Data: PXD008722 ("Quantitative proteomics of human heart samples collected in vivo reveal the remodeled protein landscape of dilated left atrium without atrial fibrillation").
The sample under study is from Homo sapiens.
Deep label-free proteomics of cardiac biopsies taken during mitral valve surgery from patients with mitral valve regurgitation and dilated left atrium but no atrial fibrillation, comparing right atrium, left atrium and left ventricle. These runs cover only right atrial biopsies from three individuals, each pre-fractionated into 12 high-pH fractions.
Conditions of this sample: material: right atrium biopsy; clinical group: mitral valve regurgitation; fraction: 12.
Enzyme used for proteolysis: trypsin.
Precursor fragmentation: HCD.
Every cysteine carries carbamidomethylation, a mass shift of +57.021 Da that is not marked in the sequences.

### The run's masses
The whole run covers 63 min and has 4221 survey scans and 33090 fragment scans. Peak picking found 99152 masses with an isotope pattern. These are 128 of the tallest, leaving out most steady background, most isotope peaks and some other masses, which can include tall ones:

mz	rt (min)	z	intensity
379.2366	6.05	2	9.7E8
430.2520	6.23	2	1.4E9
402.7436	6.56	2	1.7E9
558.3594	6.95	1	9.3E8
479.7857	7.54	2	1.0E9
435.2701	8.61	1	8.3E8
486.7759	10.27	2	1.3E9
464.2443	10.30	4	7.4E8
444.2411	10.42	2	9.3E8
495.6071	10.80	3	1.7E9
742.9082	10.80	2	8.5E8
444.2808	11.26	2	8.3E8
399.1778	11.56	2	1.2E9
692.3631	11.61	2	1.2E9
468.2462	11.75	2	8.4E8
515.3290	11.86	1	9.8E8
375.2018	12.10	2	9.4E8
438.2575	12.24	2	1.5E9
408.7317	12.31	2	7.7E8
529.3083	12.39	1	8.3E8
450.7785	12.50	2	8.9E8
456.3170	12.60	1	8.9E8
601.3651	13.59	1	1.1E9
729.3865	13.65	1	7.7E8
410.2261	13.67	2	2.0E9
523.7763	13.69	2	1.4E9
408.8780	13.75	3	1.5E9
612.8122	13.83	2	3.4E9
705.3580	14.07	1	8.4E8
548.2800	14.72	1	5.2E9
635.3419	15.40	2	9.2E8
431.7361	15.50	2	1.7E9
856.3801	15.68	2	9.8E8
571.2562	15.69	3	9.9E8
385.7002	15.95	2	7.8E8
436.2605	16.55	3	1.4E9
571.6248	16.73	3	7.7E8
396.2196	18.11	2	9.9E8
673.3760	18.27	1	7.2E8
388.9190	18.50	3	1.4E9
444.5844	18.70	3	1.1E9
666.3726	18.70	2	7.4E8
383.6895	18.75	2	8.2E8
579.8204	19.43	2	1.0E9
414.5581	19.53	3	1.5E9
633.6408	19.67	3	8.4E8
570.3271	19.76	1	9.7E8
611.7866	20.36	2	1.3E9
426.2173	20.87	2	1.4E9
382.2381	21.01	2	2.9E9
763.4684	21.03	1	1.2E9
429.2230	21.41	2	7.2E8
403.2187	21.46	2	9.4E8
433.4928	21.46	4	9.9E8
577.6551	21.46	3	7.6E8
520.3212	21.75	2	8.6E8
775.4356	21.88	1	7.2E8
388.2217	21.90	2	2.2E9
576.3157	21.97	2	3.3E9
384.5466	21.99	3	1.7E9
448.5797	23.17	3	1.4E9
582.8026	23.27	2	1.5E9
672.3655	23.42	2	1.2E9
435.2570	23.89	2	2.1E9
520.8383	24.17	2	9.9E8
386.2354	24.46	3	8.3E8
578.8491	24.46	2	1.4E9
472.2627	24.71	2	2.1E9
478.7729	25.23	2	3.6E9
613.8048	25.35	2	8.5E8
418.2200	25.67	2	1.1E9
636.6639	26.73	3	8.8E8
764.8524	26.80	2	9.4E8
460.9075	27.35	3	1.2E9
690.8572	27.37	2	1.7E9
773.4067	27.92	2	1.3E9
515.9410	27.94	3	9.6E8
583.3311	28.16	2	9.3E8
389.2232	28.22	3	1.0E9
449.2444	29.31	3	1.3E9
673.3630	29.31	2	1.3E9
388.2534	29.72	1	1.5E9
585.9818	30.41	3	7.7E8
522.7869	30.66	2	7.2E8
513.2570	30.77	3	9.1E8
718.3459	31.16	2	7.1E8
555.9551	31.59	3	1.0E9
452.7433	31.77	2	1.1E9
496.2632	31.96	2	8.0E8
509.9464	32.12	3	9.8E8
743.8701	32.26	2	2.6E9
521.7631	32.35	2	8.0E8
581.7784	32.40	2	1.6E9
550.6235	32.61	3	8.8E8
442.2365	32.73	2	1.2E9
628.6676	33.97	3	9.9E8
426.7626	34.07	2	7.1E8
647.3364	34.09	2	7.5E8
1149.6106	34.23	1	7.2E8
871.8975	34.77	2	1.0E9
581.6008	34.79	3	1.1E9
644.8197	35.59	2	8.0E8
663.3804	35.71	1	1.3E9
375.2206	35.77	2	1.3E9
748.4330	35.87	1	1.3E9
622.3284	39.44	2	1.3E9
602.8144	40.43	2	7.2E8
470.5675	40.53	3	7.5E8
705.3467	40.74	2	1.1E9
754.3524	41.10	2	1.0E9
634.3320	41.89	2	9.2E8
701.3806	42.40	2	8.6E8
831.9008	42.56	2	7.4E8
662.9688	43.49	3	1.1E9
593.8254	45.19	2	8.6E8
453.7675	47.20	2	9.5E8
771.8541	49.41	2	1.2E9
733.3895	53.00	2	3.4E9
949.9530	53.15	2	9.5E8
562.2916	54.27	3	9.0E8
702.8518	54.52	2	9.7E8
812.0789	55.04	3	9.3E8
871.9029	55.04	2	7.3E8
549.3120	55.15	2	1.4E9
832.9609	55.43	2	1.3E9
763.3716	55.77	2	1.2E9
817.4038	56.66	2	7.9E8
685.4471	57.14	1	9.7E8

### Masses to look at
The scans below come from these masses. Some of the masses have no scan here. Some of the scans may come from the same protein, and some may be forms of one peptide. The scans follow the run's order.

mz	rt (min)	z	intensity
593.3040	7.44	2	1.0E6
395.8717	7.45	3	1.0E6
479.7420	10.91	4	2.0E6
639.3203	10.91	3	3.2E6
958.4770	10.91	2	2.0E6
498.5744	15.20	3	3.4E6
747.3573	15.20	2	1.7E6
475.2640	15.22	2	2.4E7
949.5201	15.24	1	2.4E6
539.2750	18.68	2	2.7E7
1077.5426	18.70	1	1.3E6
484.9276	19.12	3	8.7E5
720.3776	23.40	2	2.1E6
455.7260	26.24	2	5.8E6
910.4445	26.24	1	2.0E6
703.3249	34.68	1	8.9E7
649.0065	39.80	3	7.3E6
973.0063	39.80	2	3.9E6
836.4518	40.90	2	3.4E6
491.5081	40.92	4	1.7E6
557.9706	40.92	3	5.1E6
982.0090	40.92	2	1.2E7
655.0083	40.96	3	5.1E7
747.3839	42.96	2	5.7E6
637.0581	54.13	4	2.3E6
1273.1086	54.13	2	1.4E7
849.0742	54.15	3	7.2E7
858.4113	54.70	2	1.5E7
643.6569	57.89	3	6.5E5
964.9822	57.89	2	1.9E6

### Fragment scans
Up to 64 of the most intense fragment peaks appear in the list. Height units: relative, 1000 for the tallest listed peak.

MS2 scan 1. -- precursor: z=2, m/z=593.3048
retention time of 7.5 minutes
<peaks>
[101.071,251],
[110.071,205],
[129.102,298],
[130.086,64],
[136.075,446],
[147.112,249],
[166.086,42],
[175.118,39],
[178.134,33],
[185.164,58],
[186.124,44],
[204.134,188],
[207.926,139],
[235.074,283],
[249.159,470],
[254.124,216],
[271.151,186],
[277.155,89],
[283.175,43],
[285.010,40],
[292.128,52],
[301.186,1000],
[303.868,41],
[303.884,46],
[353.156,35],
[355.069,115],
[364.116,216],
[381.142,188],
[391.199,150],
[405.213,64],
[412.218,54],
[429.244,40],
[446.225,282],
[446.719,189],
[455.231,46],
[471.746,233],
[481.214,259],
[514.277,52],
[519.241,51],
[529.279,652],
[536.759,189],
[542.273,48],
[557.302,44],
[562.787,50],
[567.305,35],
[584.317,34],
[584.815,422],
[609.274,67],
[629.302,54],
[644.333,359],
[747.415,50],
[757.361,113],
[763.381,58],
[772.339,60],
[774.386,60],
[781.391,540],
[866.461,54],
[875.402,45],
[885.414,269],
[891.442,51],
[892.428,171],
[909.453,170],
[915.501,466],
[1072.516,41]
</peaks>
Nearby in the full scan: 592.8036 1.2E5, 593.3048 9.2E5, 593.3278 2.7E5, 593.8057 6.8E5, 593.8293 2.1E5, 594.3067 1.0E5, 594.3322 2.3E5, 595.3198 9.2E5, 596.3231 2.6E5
Annotated peaks: 147.11 -> y1 | 204.13 -> y2 | 301.19 -> y3 | 429.24 -> y4 | 557.30 -> y5 | 644.33 -> y6 | 781.39 -> y7 | 391.20 -> y7^2 | 909.45 -> y8 | 455.23 -> y8^2 | 1072.52 -> y9 | 536.76 -> y9^2 | 277.16 -> b2 | 405.21 -> b3 | 542.27 -> b4 | 629.30 -> b5 | 757.36 -> b6 | 885.41 -> b7 | 129.10 -> y1-H2O | 130.09 -> y1-NH3 | 186.12 -> y2-H2O | 283.18 -> y3-H2O | 412.22 -> y4-NH3 | 763.38 -> y7-H2O | 891.44 -> y8-H2O | 892.43 -> y8-NH3 | 446.23 -> y8-H2O^2 | 446.72 -> y8-NH3^2 | 249.16 -> a2 | 514.28 -> a4 | 292.13 -> int YQ | 353.16 -> int QHS | 481.21 -> int QHSQ | 101.07 -> imm(Q) | 110.07 -> imm(H) | 136.08 -> imm(Y)
Best match: LYQHSQQPGK
Probability: 99%

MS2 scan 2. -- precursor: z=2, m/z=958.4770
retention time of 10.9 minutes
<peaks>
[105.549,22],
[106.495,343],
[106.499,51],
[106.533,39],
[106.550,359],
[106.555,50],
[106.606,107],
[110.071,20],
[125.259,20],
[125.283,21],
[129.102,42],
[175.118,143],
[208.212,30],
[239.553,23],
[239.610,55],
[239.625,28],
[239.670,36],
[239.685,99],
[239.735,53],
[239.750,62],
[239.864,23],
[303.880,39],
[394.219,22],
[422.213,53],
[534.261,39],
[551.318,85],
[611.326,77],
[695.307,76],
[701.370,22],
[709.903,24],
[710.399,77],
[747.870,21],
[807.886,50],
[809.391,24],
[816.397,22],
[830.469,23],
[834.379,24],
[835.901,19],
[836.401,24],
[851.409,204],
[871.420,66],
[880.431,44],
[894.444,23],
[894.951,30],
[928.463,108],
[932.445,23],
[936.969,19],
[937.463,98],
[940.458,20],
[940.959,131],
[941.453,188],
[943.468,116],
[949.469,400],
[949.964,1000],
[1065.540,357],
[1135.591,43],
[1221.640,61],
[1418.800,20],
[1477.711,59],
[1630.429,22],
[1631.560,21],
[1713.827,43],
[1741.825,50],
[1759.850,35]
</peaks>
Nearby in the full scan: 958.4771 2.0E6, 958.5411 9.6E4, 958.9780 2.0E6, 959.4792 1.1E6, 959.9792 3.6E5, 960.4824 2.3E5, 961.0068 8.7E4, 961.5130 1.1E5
Annotated peaks: 175.12 -> y1 | 534.26 -> y5 | 1065.54 -> y10 | 1221.64 -> y11 | 611.33 -> y11^2 | 747.87 -> y14^2 | 816.40 -> y15^2 | 894.44 -> y17^2 | 422.21 -> b5 | 695.31 -> b8 | 851.41 -> b9 | 835.90 -> b17^2 | 1741.83 -> b18 | 871.42 -> b18^2 | 1477.71 -> y14-NH3 | 807.89 -> y15-NH3^2 | 1713.83 -> y16-NH3 | 834.38 -> b9-NH3 | 394.22 -> a5 | 949.47 -> precursor-H2O^2 | 949.96 -> precursor-NH3^2 | 110.07 -> imm(H) | 836.40 -> b17^2 M+1 | 894.95 -> y17^2 M+1
Best match: GAGVHSGERPPHSLSSNAR
Probability: 90%

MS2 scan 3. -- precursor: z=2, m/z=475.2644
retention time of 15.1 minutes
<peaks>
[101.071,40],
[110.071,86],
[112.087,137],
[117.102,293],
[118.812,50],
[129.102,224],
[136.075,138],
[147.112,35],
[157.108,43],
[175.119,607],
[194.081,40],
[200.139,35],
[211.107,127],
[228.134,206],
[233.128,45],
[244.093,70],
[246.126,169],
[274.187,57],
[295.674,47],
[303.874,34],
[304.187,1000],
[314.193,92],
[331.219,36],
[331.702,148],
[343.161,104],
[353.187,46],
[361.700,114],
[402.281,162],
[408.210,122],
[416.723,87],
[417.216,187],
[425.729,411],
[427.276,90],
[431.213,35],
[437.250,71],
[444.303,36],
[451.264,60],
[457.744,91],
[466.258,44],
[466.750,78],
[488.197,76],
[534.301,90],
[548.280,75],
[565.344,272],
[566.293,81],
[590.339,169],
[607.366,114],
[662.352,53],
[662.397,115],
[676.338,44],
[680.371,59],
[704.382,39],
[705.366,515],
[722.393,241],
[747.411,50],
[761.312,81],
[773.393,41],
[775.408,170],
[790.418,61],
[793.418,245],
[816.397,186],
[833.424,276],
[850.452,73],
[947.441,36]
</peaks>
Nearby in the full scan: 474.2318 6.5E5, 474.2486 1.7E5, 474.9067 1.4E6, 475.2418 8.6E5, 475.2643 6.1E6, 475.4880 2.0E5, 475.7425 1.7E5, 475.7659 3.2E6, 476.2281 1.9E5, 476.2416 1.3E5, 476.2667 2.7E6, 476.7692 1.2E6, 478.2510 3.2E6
Annotated peaks: 175.12 -> y1 | 331.22 -> y2 | 444.30 -> y3 | 607.37 -> y4 | 304.19 -> y4^2 | 722.39 -> y5 | 361.70 -> y5^2 | 850.45 -> y6 | 425.73 -> y6^2 | 228.13 -> b2 | 343.16 -> b3 | 775.41 -> b6 | 157.11 -> y1-H2O | 314.19 -> y2-NH3 | 427.28 -> y3-NH3 | 590.34 -> y4-NH3 | 295.67 -> y4-NH3^2 | 704.38 -> y5-H2O | 705.37 -> y5-NH3 | 353.19 -> y5-NH3^2 | 833.42 -> y6-NH3 | 416.72 -> y6-H2O^2 | 417.22 -> y6-NH3^2 | 211.11 -> b2-NH3 | 200.14 -> a2 | 747.41 -> a6 | 466.26 -> precursor-H2O^2 | 466.75 -> precursor-NH3^2 | 244.09 -> int QD | 548.28 -> int DYLR | 101.07 -> imm(Q) | 112.09 -> imm(R-NH3) | 136.08 -> imm(Y)
Best match: VQDYLRR
Probability: 99%

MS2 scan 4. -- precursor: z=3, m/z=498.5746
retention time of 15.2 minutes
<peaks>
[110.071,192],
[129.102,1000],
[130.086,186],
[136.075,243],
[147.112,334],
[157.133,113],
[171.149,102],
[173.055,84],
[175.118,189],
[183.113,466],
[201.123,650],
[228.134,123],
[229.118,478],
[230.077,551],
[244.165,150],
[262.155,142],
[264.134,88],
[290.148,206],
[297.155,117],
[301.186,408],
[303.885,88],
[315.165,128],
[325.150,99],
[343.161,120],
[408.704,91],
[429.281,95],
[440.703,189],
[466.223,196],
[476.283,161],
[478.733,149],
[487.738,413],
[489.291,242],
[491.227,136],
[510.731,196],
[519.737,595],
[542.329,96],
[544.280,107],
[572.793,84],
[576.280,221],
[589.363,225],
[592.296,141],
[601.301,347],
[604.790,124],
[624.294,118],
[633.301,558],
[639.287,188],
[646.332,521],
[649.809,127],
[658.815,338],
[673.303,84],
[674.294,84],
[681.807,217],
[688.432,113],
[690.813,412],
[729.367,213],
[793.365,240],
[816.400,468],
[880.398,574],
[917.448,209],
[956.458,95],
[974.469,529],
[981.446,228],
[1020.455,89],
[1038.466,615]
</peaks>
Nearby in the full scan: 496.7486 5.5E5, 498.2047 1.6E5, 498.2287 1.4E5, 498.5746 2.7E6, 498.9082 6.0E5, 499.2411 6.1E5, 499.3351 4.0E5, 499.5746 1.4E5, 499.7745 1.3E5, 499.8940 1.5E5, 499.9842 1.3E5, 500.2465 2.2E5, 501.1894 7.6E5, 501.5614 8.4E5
Annotated peaks: 147.11 -> y1 | 244.17 -> y2 | 301.19 -> y3 | 429.28 -> y4 | 646.33 -> y6 | 793.37 -> y7 | 880.40 -> y8 | 440.70 -> y8^2 | 981.45 -> y9 | 491.23 -> y9^2 | 1038.47 -> y10 | 519.74 -> y10^2 | 576.28 -> y11^2 | 604.79 -> y12^2 | 633.30 -> y13^2 | 690.81 -> y14^2 | 229.12 -> b2 | 343.16 -> b4 | 129.10 -> y1-H2O | 130.09 -> y1-NH3 | 729.37 -> y7-CH4SO | 816.40 -> y8-CH4SO | 408.70 -> y8-CH4SO^2 | 917.45 -> y9-CH4SO | 974.47 -> y10-CH4SO | 1020.46 -> y10-H2O | 487.74 -> y10-CH4SO^2 | 510.73 -> y10-H2O^2 | 544.28 -> y11-CH4SO^2 | 572.79 -> y12-CH4SO^2 | 601.30 -> y13-CH4SO^2 | 624.29 -> y13-H2O^2 | 658.82 -> y14-CH4SO^2 | 681.81 -> y14-H2O^2 | 325.15 -> b4-H2O | 201.12 -> a2 | 315.17 -> a4 | 173.06 -> int N[+0.9840]G | 228.13 -> int GGL | 230.08 -> int N[+0.9840]GG
Best match: LN[+0.9840]GGLGTSM[+15.9949]GCKGPK
Probability: 99%

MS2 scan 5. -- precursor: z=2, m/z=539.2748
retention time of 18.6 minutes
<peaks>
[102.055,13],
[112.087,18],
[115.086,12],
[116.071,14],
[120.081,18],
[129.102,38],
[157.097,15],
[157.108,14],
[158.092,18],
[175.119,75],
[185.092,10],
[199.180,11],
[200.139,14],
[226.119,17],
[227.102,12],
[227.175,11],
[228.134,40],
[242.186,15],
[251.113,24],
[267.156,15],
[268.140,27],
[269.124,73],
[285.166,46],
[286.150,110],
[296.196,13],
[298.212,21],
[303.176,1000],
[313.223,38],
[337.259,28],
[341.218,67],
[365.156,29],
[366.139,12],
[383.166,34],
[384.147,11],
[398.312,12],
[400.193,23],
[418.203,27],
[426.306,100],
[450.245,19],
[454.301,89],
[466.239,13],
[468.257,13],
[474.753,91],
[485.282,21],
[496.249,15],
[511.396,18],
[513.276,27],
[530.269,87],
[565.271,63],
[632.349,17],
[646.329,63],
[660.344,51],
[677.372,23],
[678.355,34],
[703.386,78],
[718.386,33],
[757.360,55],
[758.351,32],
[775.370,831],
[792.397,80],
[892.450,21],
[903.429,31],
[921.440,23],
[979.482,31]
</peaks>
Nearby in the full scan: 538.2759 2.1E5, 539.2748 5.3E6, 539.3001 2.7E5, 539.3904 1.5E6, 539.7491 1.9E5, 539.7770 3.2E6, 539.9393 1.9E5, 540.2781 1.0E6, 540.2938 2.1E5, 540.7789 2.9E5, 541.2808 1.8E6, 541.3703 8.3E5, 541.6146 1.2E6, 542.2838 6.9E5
Annotated peaks: 175.12 -> y1 | 303.18 -> y2 | 418.20 -> y3 | 565.27 -> y4 | 678.36 -> y5 | 792.40 -> y6 | 474.75 -> y7^2 | 286.15 -> b2 | 400.19 -> b3 | 513.28 -> b4 | 660.34 -> b5 | 775.37 -> b6 | 903.43 -> b7 | 157.11 -> y1-H2O | 158.09 -> y1-NH3 | 285.17 -> y2-H2O | 466.24 -> y7-NH3^2 | 268.14 -> b2-H2O | 269.12 -> b2-NH3 | 383.17 -> b3-NH3 | 496.25 -> b4-NH3 | 757.36 -> b6-H2O | 758.35 -> b6-NH3 | 102.06 -> a1 | 485.28 -> a4 | 632.35 -> a5 | 530.27 -> precursor-H2O^2 | 200.14 -> int NI-CO | 228.13 -> int NI | 112.09 -> imm(R-NH3) | 120.08 -> imm(F)
Best match: ERNIFDQR
Probability: 99%

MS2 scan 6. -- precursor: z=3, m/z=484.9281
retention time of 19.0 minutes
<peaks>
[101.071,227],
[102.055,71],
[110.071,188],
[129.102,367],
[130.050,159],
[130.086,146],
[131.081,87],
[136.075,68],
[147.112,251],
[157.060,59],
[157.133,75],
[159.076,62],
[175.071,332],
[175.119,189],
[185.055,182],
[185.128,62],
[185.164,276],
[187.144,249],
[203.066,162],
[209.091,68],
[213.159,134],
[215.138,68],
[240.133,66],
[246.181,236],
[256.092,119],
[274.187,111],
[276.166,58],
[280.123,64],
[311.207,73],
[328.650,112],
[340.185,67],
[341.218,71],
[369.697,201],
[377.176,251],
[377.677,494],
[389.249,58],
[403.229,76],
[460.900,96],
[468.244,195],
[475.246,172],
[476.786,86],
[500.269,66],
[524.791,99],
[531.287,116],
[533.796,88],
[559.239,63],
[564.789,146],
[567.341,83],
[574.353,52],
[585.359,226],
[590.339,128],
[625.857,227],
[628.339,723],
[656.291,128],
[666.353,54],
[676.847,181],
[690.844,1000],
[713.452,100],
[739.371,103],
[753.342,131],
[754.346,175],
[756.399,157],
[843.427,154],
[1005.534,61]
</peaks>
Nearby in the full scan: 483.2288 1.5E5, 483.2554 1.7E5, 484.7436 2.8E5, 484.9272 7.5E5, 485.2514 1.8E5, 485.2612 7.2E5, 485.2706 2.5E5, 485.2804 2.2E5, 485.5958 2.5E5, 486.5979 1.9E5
Annotated peaks: 147.11 -> y1 | 246.18 -> y2 | 585.36 -> y5 | 713.45 -> y6 | 533.80 -> y9^2 | 590.34 -> y10^2 | 625.86 -> y11^2 | 203.07 -> b2 | 129.10 -> y1-H2O | 130.09 -> y1-NH3 | 524.79 -> y9-H2O^2 | 185.06 -> b2-H2O | 256.09 -> b3-H2O | 175.07 -> a2 | 340.19 -> int PIE | 102.06 -> imm(E) | 110.07 -> imm(H)
Best match: DSALS[+27.9949]THKPIEVK
Probability: 55%
Other candidates: DSALST[+27.9949]HKPIEVK (35%)

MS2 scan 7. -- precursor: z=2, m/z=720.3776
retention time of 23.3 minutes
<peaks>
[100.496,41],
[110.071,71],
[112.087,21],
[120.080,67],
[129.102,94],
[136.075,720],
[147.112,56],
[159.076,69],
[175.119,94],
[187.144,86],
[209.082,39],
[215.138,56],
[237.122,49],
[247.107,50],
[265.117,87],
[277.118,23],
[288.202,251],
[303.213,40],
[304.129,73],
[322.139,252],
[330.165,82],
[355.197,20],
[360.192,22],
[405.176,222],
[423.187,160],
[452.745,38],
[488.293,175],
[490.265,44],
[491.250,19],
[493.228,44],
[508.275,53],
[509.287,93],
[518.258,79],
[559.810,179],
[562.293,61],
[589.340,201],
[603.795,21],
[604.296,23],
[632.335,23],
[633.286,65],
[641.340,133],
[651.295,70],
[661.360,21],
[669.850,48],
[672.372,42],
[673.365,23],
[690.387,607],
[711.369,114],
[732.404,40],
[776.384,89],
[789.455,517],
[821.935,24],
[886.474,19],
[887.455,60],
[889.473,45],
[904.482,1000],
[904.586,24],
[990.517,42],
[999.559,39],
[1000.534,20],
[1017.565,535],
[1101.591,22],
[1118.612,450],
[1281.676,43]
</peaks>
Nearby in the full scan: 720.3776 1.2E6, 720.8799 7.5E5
Annotated peaks: 147.11 -> y1 | 303.21 -> y2 | 488.29 -> y4 | 589.34 -> y5 | 690.39 -> y6 | 789.46 -> y7 | 904.48 -> y8 | 452.75 -> y8^2 | 1017.57 -> y9 | 509.29 -> y9^2 | 1118.61 -> y10 | 559.81 -> y10^2 | 1281.68 -> y11 | 641.34 -> y11^2 | 669.85 -> y12^2 | 159.08 -> b2 | 322.14 -> b3 | 423.19 -> b4 | 651.30 -> b6 | 129.10 -> y1-H2O | 672.37 -> y6-H2O | 673.37 -> y6-NH3 | 886.47 -> y8-H2O | 887.46 -> y8-NH3 | 999.56 -> y9-H2O | 1000.53 -> y9-NH3 | 1101.59 -> y10-NH3 | 632.34 -> y11-H2O^2 | 304.13 -> b3-H2O | 405.18 -> b4-H2O | 518.26 -> b5-H2O | 633.29 -> b6-H2O | 711.37 -> precursor-H2O^2 | 187.14 -> int TL-CO | 215.14 -> int TL | 237.12 -> int YT-CO | 247.11 -> int YT-H2O | 265.12 -> int YT | 330.17 -> int TLD | 493.23 -> int YTLD | 112.09 -> imm(R-NH3) | 136.08 -> imm(Y)
Best match: TGYTLDVTTGQRK
Probability: 99%

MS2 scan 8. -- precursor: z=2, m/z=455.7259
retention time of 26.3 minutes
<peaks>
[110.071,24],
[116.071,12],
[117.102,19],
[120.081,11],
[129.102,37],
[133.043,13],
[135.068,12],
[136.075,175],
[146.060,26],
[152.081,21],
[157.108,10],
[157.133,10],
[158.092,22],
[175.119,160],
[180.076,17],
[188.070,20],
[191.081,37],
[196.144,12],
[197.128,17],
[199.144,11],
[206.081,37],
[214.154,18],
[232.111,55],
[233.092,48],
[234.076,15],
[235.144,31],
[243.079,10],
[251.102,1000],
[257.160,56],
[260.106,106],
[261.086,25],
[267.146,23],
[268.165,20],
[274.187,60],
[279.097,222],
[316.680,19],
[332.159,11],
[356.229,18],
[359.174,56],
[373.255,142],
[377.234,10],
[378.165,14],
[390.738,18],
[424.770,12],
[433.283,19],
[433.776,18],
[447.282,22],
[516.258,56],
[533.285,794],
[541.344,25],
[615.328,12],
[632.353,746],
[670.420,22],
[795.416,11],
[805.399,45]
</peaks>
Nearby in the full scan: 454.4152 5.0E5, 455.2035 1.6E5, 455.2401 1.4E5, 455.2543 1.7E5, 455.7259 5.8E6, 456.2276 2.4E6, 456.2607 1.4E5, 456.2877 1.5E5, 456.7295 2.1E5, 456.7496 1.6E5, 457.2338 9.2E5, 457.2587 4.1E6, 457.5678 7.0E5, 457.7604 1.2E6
Annotated peaks: 175.12 -> y1 | 274.19 -> y2 | 373.26 -> y3 | 533.29 -> y4 | 267.15 -> y4^2 | 632.35 -> y5 | 316.68 -> y5^2 | 795.42 -> y6 | 279.10 -> b2 | 378.17 -> b3 | 157.11 -> y1-H2O | 158.09 -> y1-NH3 | 257.16 -> y2-NH3 | 356.23 -> y3-NH3 | 516.26 -> y4-NH3 | 615.33 -> y5-NH3 | 261.09 -> b2-H2O | 251.10 -> a2 | 199.14 -> int VV | 232.11 -> int VC-CO | 260.11 -> int VC | 359.17 -> int VCV | 133.04 -> imm(C(cam)) | 136.08 -> imm(Y)
Best match: DYVCVVR
Probability: 99%

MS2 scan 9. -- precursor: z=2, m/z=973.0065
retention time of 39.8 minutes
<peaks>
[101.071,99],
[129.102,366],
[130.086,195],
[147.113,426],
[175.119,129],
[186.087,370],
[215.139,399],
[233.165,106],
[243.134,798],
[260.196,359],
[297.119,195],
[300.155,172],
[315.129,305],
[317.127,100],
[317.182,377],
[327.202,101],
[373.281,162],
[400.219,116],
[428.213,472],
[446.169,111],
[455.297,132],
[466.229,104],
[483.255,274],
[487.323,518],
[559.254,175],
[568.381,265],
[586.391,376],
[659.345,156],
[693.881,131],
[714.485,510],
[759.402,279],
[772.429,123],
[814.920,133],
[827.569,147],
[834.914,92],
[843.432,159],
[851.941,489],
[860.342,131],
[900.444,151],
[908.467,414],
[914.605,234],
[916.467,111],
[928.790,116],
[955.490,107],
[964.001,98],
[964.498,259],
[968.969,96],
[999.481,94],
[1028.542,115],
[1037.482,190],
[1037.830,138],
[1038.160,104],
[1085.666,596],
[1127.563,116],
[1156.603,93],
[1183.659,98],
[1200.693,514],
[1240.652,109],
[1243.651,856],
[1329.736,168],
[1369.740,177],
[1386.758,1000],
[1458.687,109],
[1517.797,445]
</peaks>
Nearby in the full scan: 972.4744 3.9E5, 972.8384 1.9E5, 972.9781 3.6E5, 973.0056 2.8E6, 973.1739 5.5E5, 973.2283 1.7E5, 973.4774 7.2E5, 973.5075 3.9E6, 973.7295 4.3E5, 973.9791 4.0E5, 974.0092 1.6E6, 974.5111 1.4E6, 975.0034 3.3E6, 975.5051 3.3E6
Annotated peaks: 147.11 -> y1 | 260.20 -> y2 | 373.28 -> y3 | 487.32 -> y4 | 586.39 -> y5 | 714.49 -> y6 | 827.57 -> y7 | 914.61 -> y8 | 1085.67 -> y10 | 1200.69 -> y11 | 1329.74 -> y12 | 1386.76 -> y13 | 693.88 -> y13^2 | 1517.80 -> y14 | 759.40 -> y14^2 | 851.94 -> y16^2 | 916.47 -> y17^2 | 243.13 -> b2 | 300.16 -> b3 | 428.21 -> b4 | 559.25 -> b5 | 860.34 -> b8 | 1458.69 -> b14 | 129.10 -> y1-H2O | 130.09 -> y1-NH3 | 1183.66 -> y11-NH3 | 1369.74 -> y13-NH3 | 814.92 -> y15-NH3^2 | 843.43 -> y16-NH3^2 | 215.14 -> a2 | 400.22 -> a4 | 964.00 -> precursor-H2O^2 | 964.50 -> precursor-NH3^2 | 186.09 -> int GQ | 297.12 -> int EGQ-H2O | 315.13 -> int EGQ | 317.13 -> int GQM | 327.20 -> int VNL | 446.17 -> int EGQM | 455.30 -> int IKVN | 101.07 -> imm(Q)
Best match: LEGQMGEDGNSIKVNLIK
Probability: 99%

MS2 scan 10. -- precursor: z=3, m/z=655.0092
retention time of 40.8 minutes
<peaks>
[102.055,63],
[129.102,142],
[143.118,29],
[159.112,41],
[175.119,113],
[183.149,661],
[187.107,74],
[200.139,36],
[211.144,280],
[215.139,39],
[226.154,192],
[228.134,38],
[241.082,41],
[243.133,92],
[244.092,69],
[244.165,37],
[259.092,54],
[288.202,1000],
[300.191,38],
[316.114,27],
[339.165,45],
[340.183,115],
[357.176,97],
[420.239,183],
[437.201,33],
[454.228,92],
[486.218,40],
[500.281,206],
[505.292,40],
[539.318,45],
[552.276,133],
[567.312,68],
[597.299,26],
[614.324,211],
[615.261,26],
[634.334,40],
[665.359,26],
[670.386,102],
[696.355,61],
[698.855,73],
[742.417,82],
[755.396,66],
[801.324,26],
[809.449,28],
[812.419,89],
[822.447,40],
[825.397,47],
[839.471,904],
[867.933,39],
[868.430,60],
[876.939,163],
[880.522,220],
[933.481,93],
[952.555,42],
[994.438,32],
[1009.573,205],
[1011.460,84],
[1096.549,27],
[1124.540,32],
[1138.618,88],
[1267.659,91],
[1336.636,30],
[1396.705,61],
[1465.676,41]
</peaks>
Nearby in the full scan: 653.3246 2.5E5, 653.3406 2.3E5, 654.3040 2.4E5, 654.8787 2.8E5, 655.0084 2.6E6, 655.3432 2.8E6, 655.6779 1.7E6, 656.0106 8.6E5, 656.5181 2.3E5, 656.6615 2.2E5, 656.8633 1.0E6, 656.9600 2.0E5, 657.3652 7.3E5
Annotated peaks: 175.12 -> y1 | 288.20 -> y2 | 500.28 -> y4 | 614.32 -> y5 | 742.42 -> y6 | 839.47 -> y7 | 420.24 -> y7^2 | 952.56 -> y8 | 1009.57 -> y9 | 505.29 -> y9^2 | 1138.62 -> y10 | 1267.66 -> y11 | 634.33 -> y11^2 | 1396.71 -> y12 | 698.86 -> y12^2 | 755.40 -> y13^2 | 812.42 -> y14^2 | 876.94 -> y15^2 | 933.48 -> y16^2 | 211.14 -> b2 | 340.18 -> b3 | 454.23 -> b4 | 567.31 -> b5 | 696.36 -> b6 | 825.40 -> b7 | 1011.46 -> b9 | 1124.54 -> b10 | 597.30 -> y5-NH3 | 822.45 -> y7-NH3 | 867.93 -> y15-H2O^2 | 868.43 -> y15-NH3^2 | 437.20 -> b4-NH3 | 994.44 -> b9-NH3 | 183.15 -> a2 | 539.32 -> a5 | 1096.55 -> a10 | 200.14 -> int NL-CO | 215.14 -> int LE-CO | 226.15 -> int PK | 228.13 -> int NL | 241.08 -> int EE-H2O | 243.13 -> int LE | 244.09 -> int EN | 259.09 -> int EE | 316.11 -> int EEG | 339.17 -> int LEN-H2O | 357.18 -> int LEN | 486.22 -> int ENLE | 552.28 -> int PKNPD | 665.36 -> int PKNPDL | 102.06 -> imm(E)
Best match: PLENLEEEGLPKNPDLR
Probability: 99%

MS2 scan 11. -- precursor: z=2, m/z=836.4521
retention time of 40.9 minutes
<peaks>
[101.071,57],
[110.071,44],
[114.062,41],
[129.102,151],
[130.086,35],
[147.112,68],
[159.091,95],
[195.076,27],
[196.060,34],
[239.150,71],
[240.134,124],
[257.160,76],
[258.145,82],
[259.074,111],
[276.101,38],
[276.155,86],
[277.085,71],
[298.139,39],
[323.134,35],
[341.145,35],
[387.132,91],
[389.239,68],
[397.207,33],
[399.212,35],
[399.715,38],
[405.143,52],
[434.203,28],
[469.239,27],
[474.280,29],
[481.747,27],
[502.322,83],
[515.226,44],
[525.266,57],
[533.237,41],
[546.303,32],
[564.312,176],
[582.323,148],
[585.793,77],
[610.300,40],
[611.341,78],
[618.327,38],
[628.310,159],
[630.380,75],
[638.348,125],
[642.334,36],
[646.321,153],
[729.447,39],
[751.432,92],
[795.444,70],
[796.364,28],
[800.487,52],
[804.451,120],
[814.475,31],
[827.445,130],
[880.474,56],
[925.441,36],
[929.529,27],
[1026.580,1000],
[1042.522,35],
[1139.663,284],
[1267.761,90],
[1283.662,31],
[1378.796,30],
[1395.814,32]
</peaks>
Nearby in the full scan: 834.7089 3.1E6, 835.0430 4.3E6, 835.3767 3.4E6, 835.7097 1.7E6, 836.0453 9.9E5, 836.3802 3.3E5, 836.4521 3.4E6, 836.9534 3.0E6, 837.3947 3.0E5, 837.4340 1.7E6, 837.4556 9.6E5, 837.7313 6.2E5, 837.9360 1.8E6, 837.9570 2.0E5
Annotated peaks: 147.11 -> y1 | 276.16 -> y2 | 389.24 -> y3 | 502.32 -> y4 | 630.38 -> y5 | 729.45 -> y6 | 800.49 -> y7 | 929.53 -> y8 | 1026.58 -> y9 | 1139.66 -> y10 | 1267.76 -> y11 | 1395.81 -> y12 | 277.09 -> b2 | 405.14 -> b3 | 533.24 -> b4 | 646.32 -> b5 | 1042.52 -> b9 | 585.79 -> b10^2 | 1283.66 -> b11 | 642.33 -> b11^2 | 129.10 -> y1-H2O | 130.09 -> y1-NH3 | 258.15 -> y2-H2O | 1378.80 -> y12-NH3 | 259.07 -> b2-H2O | 341.15 -> b3-CH4SO | 387.13 -> b3-H2O | 469.24 -> b4-CH4SO | 515.23 -> b4-H2O | 582.32 -> b5-CH4SO | 628.31 -> b5-H2O | 925.44 -> b8-H2O | 618.33 -> a5 | 804.45 -> precursor-CH4SO^2 | 827.45 -> precursor-H2O^2 | 257.16 -> int QK | 276.10 -> int M[+15.9949]Q | 298.14 -> int PEA | 397.21 -> int PEAV | 525.27 -> int PEAVQ | 638.35 -> int PEAVQL | 101.07 -> imm(Q)
Best match: EM[+15.9949]QKLPEAVQLIEK
Probability: 99%

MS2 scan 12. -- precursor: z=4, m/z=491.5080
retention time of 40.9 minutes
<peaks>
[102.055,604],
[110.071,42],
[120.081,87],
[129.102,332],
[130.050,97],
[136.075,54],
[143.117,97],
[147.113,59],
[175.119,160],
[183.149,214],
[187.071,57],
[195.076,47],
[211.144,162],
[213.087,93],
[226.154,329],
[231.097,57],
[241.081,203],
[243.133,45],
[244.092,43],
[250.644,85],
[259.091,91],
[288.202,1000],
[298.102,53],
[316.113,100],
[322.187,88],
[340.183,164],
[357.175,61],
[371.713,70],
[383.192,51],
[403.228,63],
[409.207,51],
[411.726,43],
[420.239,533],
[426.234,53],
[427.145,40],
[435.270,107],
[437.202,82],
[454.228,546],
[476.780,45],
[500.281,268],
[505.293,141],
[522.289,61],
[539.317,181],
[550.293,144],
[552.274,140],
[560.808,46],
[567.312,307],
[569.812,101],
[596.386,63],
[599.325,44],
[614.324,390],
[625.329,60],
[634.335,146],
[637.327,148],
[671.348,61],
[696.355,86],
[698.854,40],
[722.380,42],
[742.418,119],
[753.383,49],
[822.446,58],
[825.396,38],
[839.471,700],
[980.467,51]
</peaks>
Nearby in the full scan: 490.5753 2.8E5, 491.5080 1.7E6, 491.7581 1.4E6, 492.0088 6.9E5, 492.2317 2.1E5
Same neutral mass as scan 10, at another charge and at about the same time. Recurring here: that scan's y4, y5, y6, y7, y7^2, y9^2, y11^2 and y12^2.
Annotated peaks: 175.12 -> y1 | 288.20 -> y2 | 403.23 -> y3 | 500.28 -> y4 | 250.64 -> y4^2 | 614.32 -> y5 | 742.42 -> y6 | 371.71 -> y6^2 | 839.47 -> y7 | 420.24 -> y7^2 | 476.78 -> y8^2 | 505.29 -> y9^2 | 569.81 -> y10^2 | 634.34 -> y11^2 | 698.85 -> y12^2 | 211.14 -> b2 | 340.18 -> b3 | 454.23 -> b4 | 567.31 -> b5 | 696.36 -> b6 | 825.40 -> b7 | 822.45 -> y7-NH3 | 411.73 -> y7-NH3^2 | 560.81 -> y10-H2O^2 | 625.33 -> y11-H2O^2 | 437.20 -> b4-NH3 | 183.15 -> a2 | 426.23 -> a4 | 539.32 -> a5 | 187.07 -> int EG | 213.09 -> int PD | 226.15 -> int PK | 231.10 -> int EE-CO | 241.08 -> int EE-H2O | 243.13 -> int LE | 244.09 -> int EN | 259.09 -> int EE | 298.10 -> int EEG-H2O | 316.11 -> int EEG | 357.18 -> int LEN | 552.27 -> int PKNPD | 102.06 -> imm(E)
Best match: PLENLEEEGLPKNPDLR
Probability: 99%

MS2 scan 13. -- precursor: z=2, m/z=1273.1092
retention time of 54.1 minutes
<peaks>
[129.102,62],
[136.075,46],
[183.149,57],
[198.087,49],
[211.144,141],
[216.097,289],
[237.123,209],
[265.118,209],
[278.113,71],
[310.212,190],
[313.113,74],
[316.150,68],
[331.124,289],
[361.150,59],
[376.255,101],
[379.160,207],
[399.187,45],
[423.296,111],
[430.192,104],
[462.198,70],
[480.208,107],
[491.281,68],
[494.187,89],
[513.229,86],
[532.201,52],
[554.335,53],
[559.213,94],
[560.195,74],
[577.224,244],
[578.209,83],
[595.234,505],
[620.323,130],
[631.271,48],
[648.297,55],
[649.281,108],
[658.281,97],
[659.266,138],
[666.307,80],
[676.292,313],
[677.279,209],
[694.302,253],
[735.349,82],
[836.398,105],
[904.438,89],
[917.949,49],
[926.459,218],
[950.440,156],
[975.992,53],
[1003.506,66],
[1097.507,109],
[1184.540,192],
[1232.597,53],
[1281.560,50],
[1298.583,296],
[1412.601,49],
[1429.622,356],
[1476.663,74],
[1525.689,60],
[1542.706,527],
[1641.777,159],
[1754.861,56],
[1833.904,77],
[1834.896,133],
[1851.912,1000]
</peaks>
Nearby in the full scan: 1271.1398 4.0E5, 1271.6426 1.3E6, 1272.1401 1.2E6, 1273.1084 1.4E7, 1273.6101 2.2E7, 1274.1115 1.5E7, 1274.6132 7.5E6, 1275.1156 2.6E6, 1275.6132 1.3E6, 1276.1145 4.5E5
Annotated peaks: 376.26 -> y3 | 491.28 -> y4 | 620.32 -> y5 | 735.35 -> y6 | 836.40 -> y7 | 950.44 -> y8 | 1097.51 -> y9 | 1184.54 -> y10 | 1298.58 -> y11 | 1429.62 -> y12 | 1542.71 -> y13 | 1641.78 -> y14 | 1754.86 -> y15 | 1851.91 -> y16 | 926.46 -> y16^2 | 975.99 -> y17^2 | 265.12 -> b2 | 379.16 -> b3 | 480.21 -> b4 | 595.23 -> b5 | 694.30 -> b6 | 904.44 -> b8 | 1003.51 -> b9 | 129.10 -> y1-H2O | 1281.56 -> y11-NH3 | 1412.60 -> y12-NH3 | 1525.69 -> y13-NH3 | 1833.90 -> y16-H2O | 1834.90 -> y16-NH3 | 917.95 -> y16-NH3^2 | 361.15 -> b3-H2O | 462.20 -> b4-H2O | 577.22 -> b5-H2O | 578.21 -> b5-NH3 | 676.29 -> b6-H2O | 677.28 -> b6-NH3 | 237.12 -> a2 | 666.31 -> a6 | 183.15 -> int PL-CO | 198.09 -> int NT-H2O | 211.14 -> int PL | 216.10 -> int NT | 278.11 -> int YN | 310.21 -> int VPL | 313.11 -> int NTD-H2O | 316.15 -> int TDV | 331.12 -> int NTD | 423.30 -> int PLVL | 430.19 -> int NTDV | 494.19 -> int YNTD | 554.34 -> int PLVLM | 136.08 -> imm(Y)
Best match: TYNTDVPLVLMNSFNTDEDTKK
Probability: 99%

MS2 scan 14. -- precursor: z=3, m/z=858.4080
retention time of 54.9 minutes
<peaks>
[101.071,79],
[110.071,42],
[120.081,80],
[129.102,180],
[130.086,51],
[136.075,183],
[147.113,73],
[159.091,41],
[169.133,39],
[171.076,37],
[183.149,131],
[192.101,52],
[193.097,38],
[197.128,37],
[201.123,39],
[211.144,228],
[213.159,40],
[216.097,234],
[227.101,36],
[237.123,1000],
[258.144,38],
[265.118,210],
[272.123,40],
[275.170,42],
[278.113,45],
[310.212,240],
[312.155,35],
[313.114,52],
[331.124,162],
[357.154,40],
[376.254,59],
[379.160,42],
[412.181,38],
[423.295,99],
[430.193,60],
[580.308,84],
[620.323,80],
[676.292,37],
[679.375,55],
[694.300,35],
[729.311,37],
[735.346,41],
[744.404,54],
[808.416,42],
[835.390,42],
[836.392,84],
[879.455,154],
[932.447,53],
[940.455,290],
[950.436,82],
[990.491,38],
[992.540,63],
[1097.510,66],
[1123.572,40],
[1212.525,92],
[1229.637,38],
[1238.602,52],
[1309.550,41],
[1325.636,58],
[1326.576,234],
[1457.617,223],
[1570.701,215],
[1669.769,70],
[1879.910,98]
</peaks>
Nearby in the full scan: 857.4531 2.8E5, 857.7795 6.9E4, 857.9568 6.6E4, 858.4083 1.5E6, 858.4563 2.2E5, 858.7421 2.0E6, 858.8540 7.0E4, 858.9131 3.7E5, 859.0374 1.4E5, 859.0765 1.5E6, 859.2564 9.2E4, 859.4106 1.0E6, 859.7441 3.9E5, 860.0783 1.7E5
Relative to scan 13, this peptide measures about 28.00 Da heavier. Shared peaks include that scan's b3, b6, y3, y5, y6, y7, y8 and y9. Moved by the same mass: scan 13's y10 to 1212.53, y11 to 1326.58, y12 to 1457.62, y13 to 1570.70, y14 to 1669.77.
Annotated peaks: 147.11 -> y1 | 376.25 -> y3 | 620.32 -> y5 | 735.35 -> y6 | 836.39 -> y7 | 950.44 -> y8 | 1097.51 -> y9 | 1212.53 -> y10 | 1326.58 -> y11 | 1457.62 -> y12 | 729.31 -> y12^2 | 1570.70 -> y13 | 1669.77 -> y14 | 835.39 -> y14^2 | 1879.91 -> y16 | 940.46 -> y16^2 | 265.12 -> b2 | 379.16 -> b3 | 694.30 -> b6 | 129.10 -> y1-H2O | 130.09 -> y1-NH3 | 1309.55 -> y11-NH3 | 676.29 -> b6-H2O | 237.12 -> a2 | 169.13 -> int VP-CO | 183.15 -> int PL-CO | 197.13 -> int VP | 211.14 -> int PL | 213.16 -> int LV | 216.10 -> int NT | 278.11 -> int YN | 310.21 -> int VPL | 312.16 -> int DVP | 313.11 -> int NTD-H2O | 331.12 -> int NTD | 423.30 -> int PLVL | 430.19 -> int NTDV | 120.08 -> imm(F) | 136.08 -> imm(Y)
Best match: TYNTDVPLVLMNS[+27.9949]FNTDEDTKK
Probability: 90%

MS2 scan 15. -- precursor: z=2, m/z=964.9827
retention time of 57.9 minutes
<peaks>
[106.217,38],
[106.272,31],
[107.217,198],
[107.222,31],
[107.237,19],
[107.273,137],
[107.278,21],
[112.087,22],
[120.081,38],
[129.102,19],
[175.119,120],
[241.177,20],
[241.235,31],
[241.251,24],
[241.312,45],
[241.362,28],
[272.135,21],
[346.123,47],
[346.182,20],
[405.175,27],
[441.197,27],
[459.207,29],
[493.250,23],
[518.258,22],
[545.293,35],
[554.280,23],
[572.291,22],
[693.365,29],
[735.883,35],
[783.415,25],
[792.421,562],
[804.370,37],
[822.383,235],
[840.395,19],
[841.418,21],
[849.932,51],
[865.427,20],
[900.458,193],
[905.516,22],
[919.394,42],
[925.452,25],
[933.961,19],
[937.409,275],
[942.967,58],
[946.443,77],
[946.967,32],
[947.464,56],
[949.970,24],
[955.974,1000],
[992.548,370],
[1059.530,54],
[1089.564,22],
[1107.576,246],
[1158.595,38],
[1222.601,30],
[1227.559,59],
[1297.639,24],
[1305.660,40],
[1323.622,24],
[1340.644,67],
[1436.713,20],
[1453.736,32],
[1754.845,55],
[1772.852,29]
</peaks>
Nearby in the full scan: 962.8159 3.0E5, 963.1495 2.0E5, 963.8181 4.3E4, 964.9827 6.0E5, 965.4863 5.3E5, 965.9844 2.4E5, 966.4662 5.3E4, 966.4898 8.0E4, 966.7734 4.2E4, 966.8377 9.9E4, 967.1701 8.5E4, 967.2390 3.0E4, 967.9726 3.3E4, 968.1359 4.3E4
Annotated peaks: 175.12 -> y1 | 346.18 -> y3 | 493.25 -> y4 | 693.37 -> y6 | 905.52 -> y8 | 992.55 -> y9 | 1107.58 -> y10 | 735.88 -> y13^2 | 849.93 -> y15^2 | 900.46 -> y16^2 | 346.12 -> b3 | 459.21 -> b4 | 572.29 -> b5 | 822.38 -> b7 | 937.41 -> b8 | 1323.62 -> b12 | 1436.71 -> b13 | 1754.85 -> b16 | 272.14 -> y2-NH3 | 1089.56 -> y10-H2O | 1227.56 -> y11-NH3 | 1340.64 -> y12-NH3 | 1453.74 -> y13-NH3 | 783.42 -> y14-H2O^2 | 841.42 -> y15-NH3^2 | 441.20 -> b4-H2O | 554.28 -> b5-H2O | 804.37 -> b7-H2O | 919.39 -> b8-H2O | 955.97 -> precursor-H2O^2 | 112.09 -> imm(R-NH3) | 120.08 -> imm(F)
Best match: ETDLLLDDSLVSIFGNR + a sodium ion in place of a proton (+21.982 Da) (site open)
Probability: 90%

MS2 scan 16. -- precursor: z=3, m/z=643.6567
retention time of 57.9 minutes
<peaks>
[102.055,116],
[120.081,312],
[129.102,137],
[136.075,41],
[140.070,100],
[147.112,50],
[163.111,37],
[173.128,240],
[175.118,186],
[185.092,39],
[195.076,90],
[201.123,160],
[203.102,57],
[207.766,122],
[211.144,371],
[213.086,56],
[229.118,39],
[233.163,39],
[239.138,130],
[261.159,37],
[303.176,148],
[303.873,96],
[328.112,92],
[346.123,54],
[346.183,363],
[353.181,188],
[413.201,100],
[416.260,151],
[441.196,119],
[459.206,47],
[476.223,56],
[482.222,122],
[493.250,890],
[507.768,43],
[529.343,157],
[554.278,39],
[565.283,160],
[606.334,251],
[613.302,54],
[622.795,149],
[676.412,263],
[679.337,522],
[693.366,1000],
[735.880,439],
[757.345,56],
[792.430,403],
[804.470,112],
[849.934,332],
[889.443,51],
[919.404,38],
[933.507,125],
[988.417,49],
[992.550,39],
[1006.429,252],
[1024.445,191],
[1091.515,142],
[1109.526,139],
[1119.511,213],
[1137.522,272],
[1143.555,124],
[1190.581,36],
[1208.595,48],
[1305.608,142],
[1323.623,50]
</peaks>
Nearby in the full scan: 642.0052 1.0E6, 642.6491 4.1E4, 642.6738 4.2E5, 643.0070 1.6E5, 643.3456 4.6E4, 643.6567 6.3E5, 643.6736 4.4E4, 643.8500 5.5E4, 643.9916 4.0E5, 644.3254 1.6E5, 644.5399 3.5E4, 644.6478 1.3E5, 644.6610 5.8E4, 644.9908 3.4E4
The same neutral mass as scan 15, in a different charge state and at about the same time. A modification may sit on another residue here, which would move the fragments between the two sites. Recurring here: that scan's b12, y1, y3, y4, y6, y9, y13^2 and y15^2.
Annotated peaks: 175.12 -> y1 | 346.18 -> y3 | 493.25 -> y4 | 606.33 -> y5 | 693.37 -> y6 | 792.43 -> y7 | 992.55 -> y9 | 565.28 -> y10^2 | 622.80 -> y11^2 | 679.34 -> y12^2 | 735.88 -> y13^2 | 849.93 -> y15^2 | 346.12 -> b3 | 459.21 -> b4 | 1024.45 -> b9 | 1137.52 -> b10 | 1323.62 -> b12 | 476.22 -> y4-NH3 | 213.09 -> b2-H2O | 328.11 -> b3-H2O | 441.20 -> b4-H2O | 554.28 -> b5-H2O | 919.40 -> b8-H2O | 1006.43 -> b9-H2O | 1119.51 -> b10-H2O | 1305.61 -> b12-H2O | 102.06 -> a1 | 203.10 -> a2 | 1109.53 -> a10 | 173.13 -> int SL-CO | 201.12 -> int SL | 229.12 -> int DL | 233.16 -> int IF-CO | 261.16 -> int IF | 120.08 -> imm(F)
Best match: ETDLLLDDSLVSIFGNR + a sodium ion in place of a proton (+21.982 Da) (site open)
Probability: 90%

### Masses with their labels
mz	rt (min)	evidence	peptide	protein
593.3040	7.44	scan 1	LYQHSQQPGK	LTBP1
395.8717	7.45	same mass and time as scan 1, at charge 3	LYQHSQQPGK	LTBP1
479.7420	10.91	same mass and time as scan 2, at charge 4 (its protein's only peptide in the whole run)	GAGVHSGERPPHSLSSNAR	NAA30 (rests on one peptide)
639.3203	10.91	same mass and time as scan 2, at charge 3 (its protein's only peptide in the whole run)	GAGVHSGERPPHSLSSNAR	NAA30 (rests on one peptide)
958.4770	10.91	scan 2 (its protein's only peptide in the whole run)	GAGVHSGERPPHSLSSNAR	NAA30 (rests on one peptide)
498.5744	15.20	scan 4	LN[+0.9840]GGLGTSM[+15.9949]GCKGPK	UGP2
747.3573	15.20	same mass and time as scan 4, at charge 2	LN[+0.9840]GGLGTSM[+15.9949]GCKGPK	UGP2
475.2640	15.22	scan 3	VQDYLRR	UGP2
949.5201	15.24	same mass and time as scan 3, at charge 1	VQDYLRR	UGP2
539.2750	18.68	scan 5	ERNIFDQR	GSS
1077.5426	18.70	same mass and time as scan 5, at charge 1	ERNIFDQR	GSS
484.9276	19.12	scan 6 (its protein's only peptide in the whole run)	DSALS[+27.9949]THKPIEVK (site uncertain)	LDB3 (or a close relative) (rests on one peptide)
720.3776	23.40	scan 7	TGYTLDVTTGQRK	SYNCRIP (or a close relative)
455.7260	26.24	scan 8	DYVCVVR	BCAM
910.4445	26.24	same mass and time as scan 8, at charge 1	DYVCVVR	BCAM
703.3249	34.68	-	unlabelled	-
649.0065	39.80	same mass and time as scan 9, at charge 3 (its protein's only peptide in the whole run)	LEGQMGEDGNSIKVNLIK	NCAM1 (rests on one peptide)
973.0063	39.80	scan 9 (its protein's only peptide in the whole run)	LEGQMGEDGNSIKVNLIK	NCAM1 (rests on one peptide)
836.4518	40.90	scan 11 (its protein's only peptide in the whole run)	EM[+15.9949]QKLPEAVQLIEK	NAPG (rests on one peptide)
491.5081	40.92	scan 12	PLENLEEEGLPKNPDLR	PSMD6
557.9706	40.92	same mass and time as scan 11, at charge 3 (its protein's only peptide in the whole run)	EM[+15.9949]QKLPEAVQLIEK	NAPG (rests on one peptide)
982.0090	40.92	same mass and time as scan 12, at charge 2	PLENLEEEGLPKNPDLR	PSMD6
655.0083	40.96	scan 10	PLENLEEEGLPKNPDLR	PSMD6
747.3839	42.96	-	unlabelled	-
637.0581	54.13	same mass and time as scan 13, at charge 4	TYNTDVPLVLMNSFNTDEDTKK	UGP2
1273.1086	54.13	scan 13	TYNTDVPLVLMNSFNTDEDTKK	UGP2
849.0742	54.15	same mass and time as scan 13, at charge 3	TYNTDVPLVLMNSFNTDEDTKK	UGP2
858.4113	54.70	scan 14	TYNTDVPLVLMNS[+27.9949]FNTDEDTKK	UGP2
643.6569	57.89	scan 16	ETDLLLDDSLVSIFGNR with a sodium ion in place of a proton (+21.982 Da) (unlocalised)	PRDX5
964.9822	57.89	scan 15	ETDLLLDDSLVSIFGNR and a sodium ion in place of a proton (+21.982 Da), position not fixed by the fragments	PRDX5

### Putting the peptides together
- Scans 3, 4, 13 and 14: 3 peptides of UTP--glucose-1-phosphate uridylyltransferase (UGP2, Q16851). These scans cover residues 113-127, 152-173 and 439-445 of its 508 residues.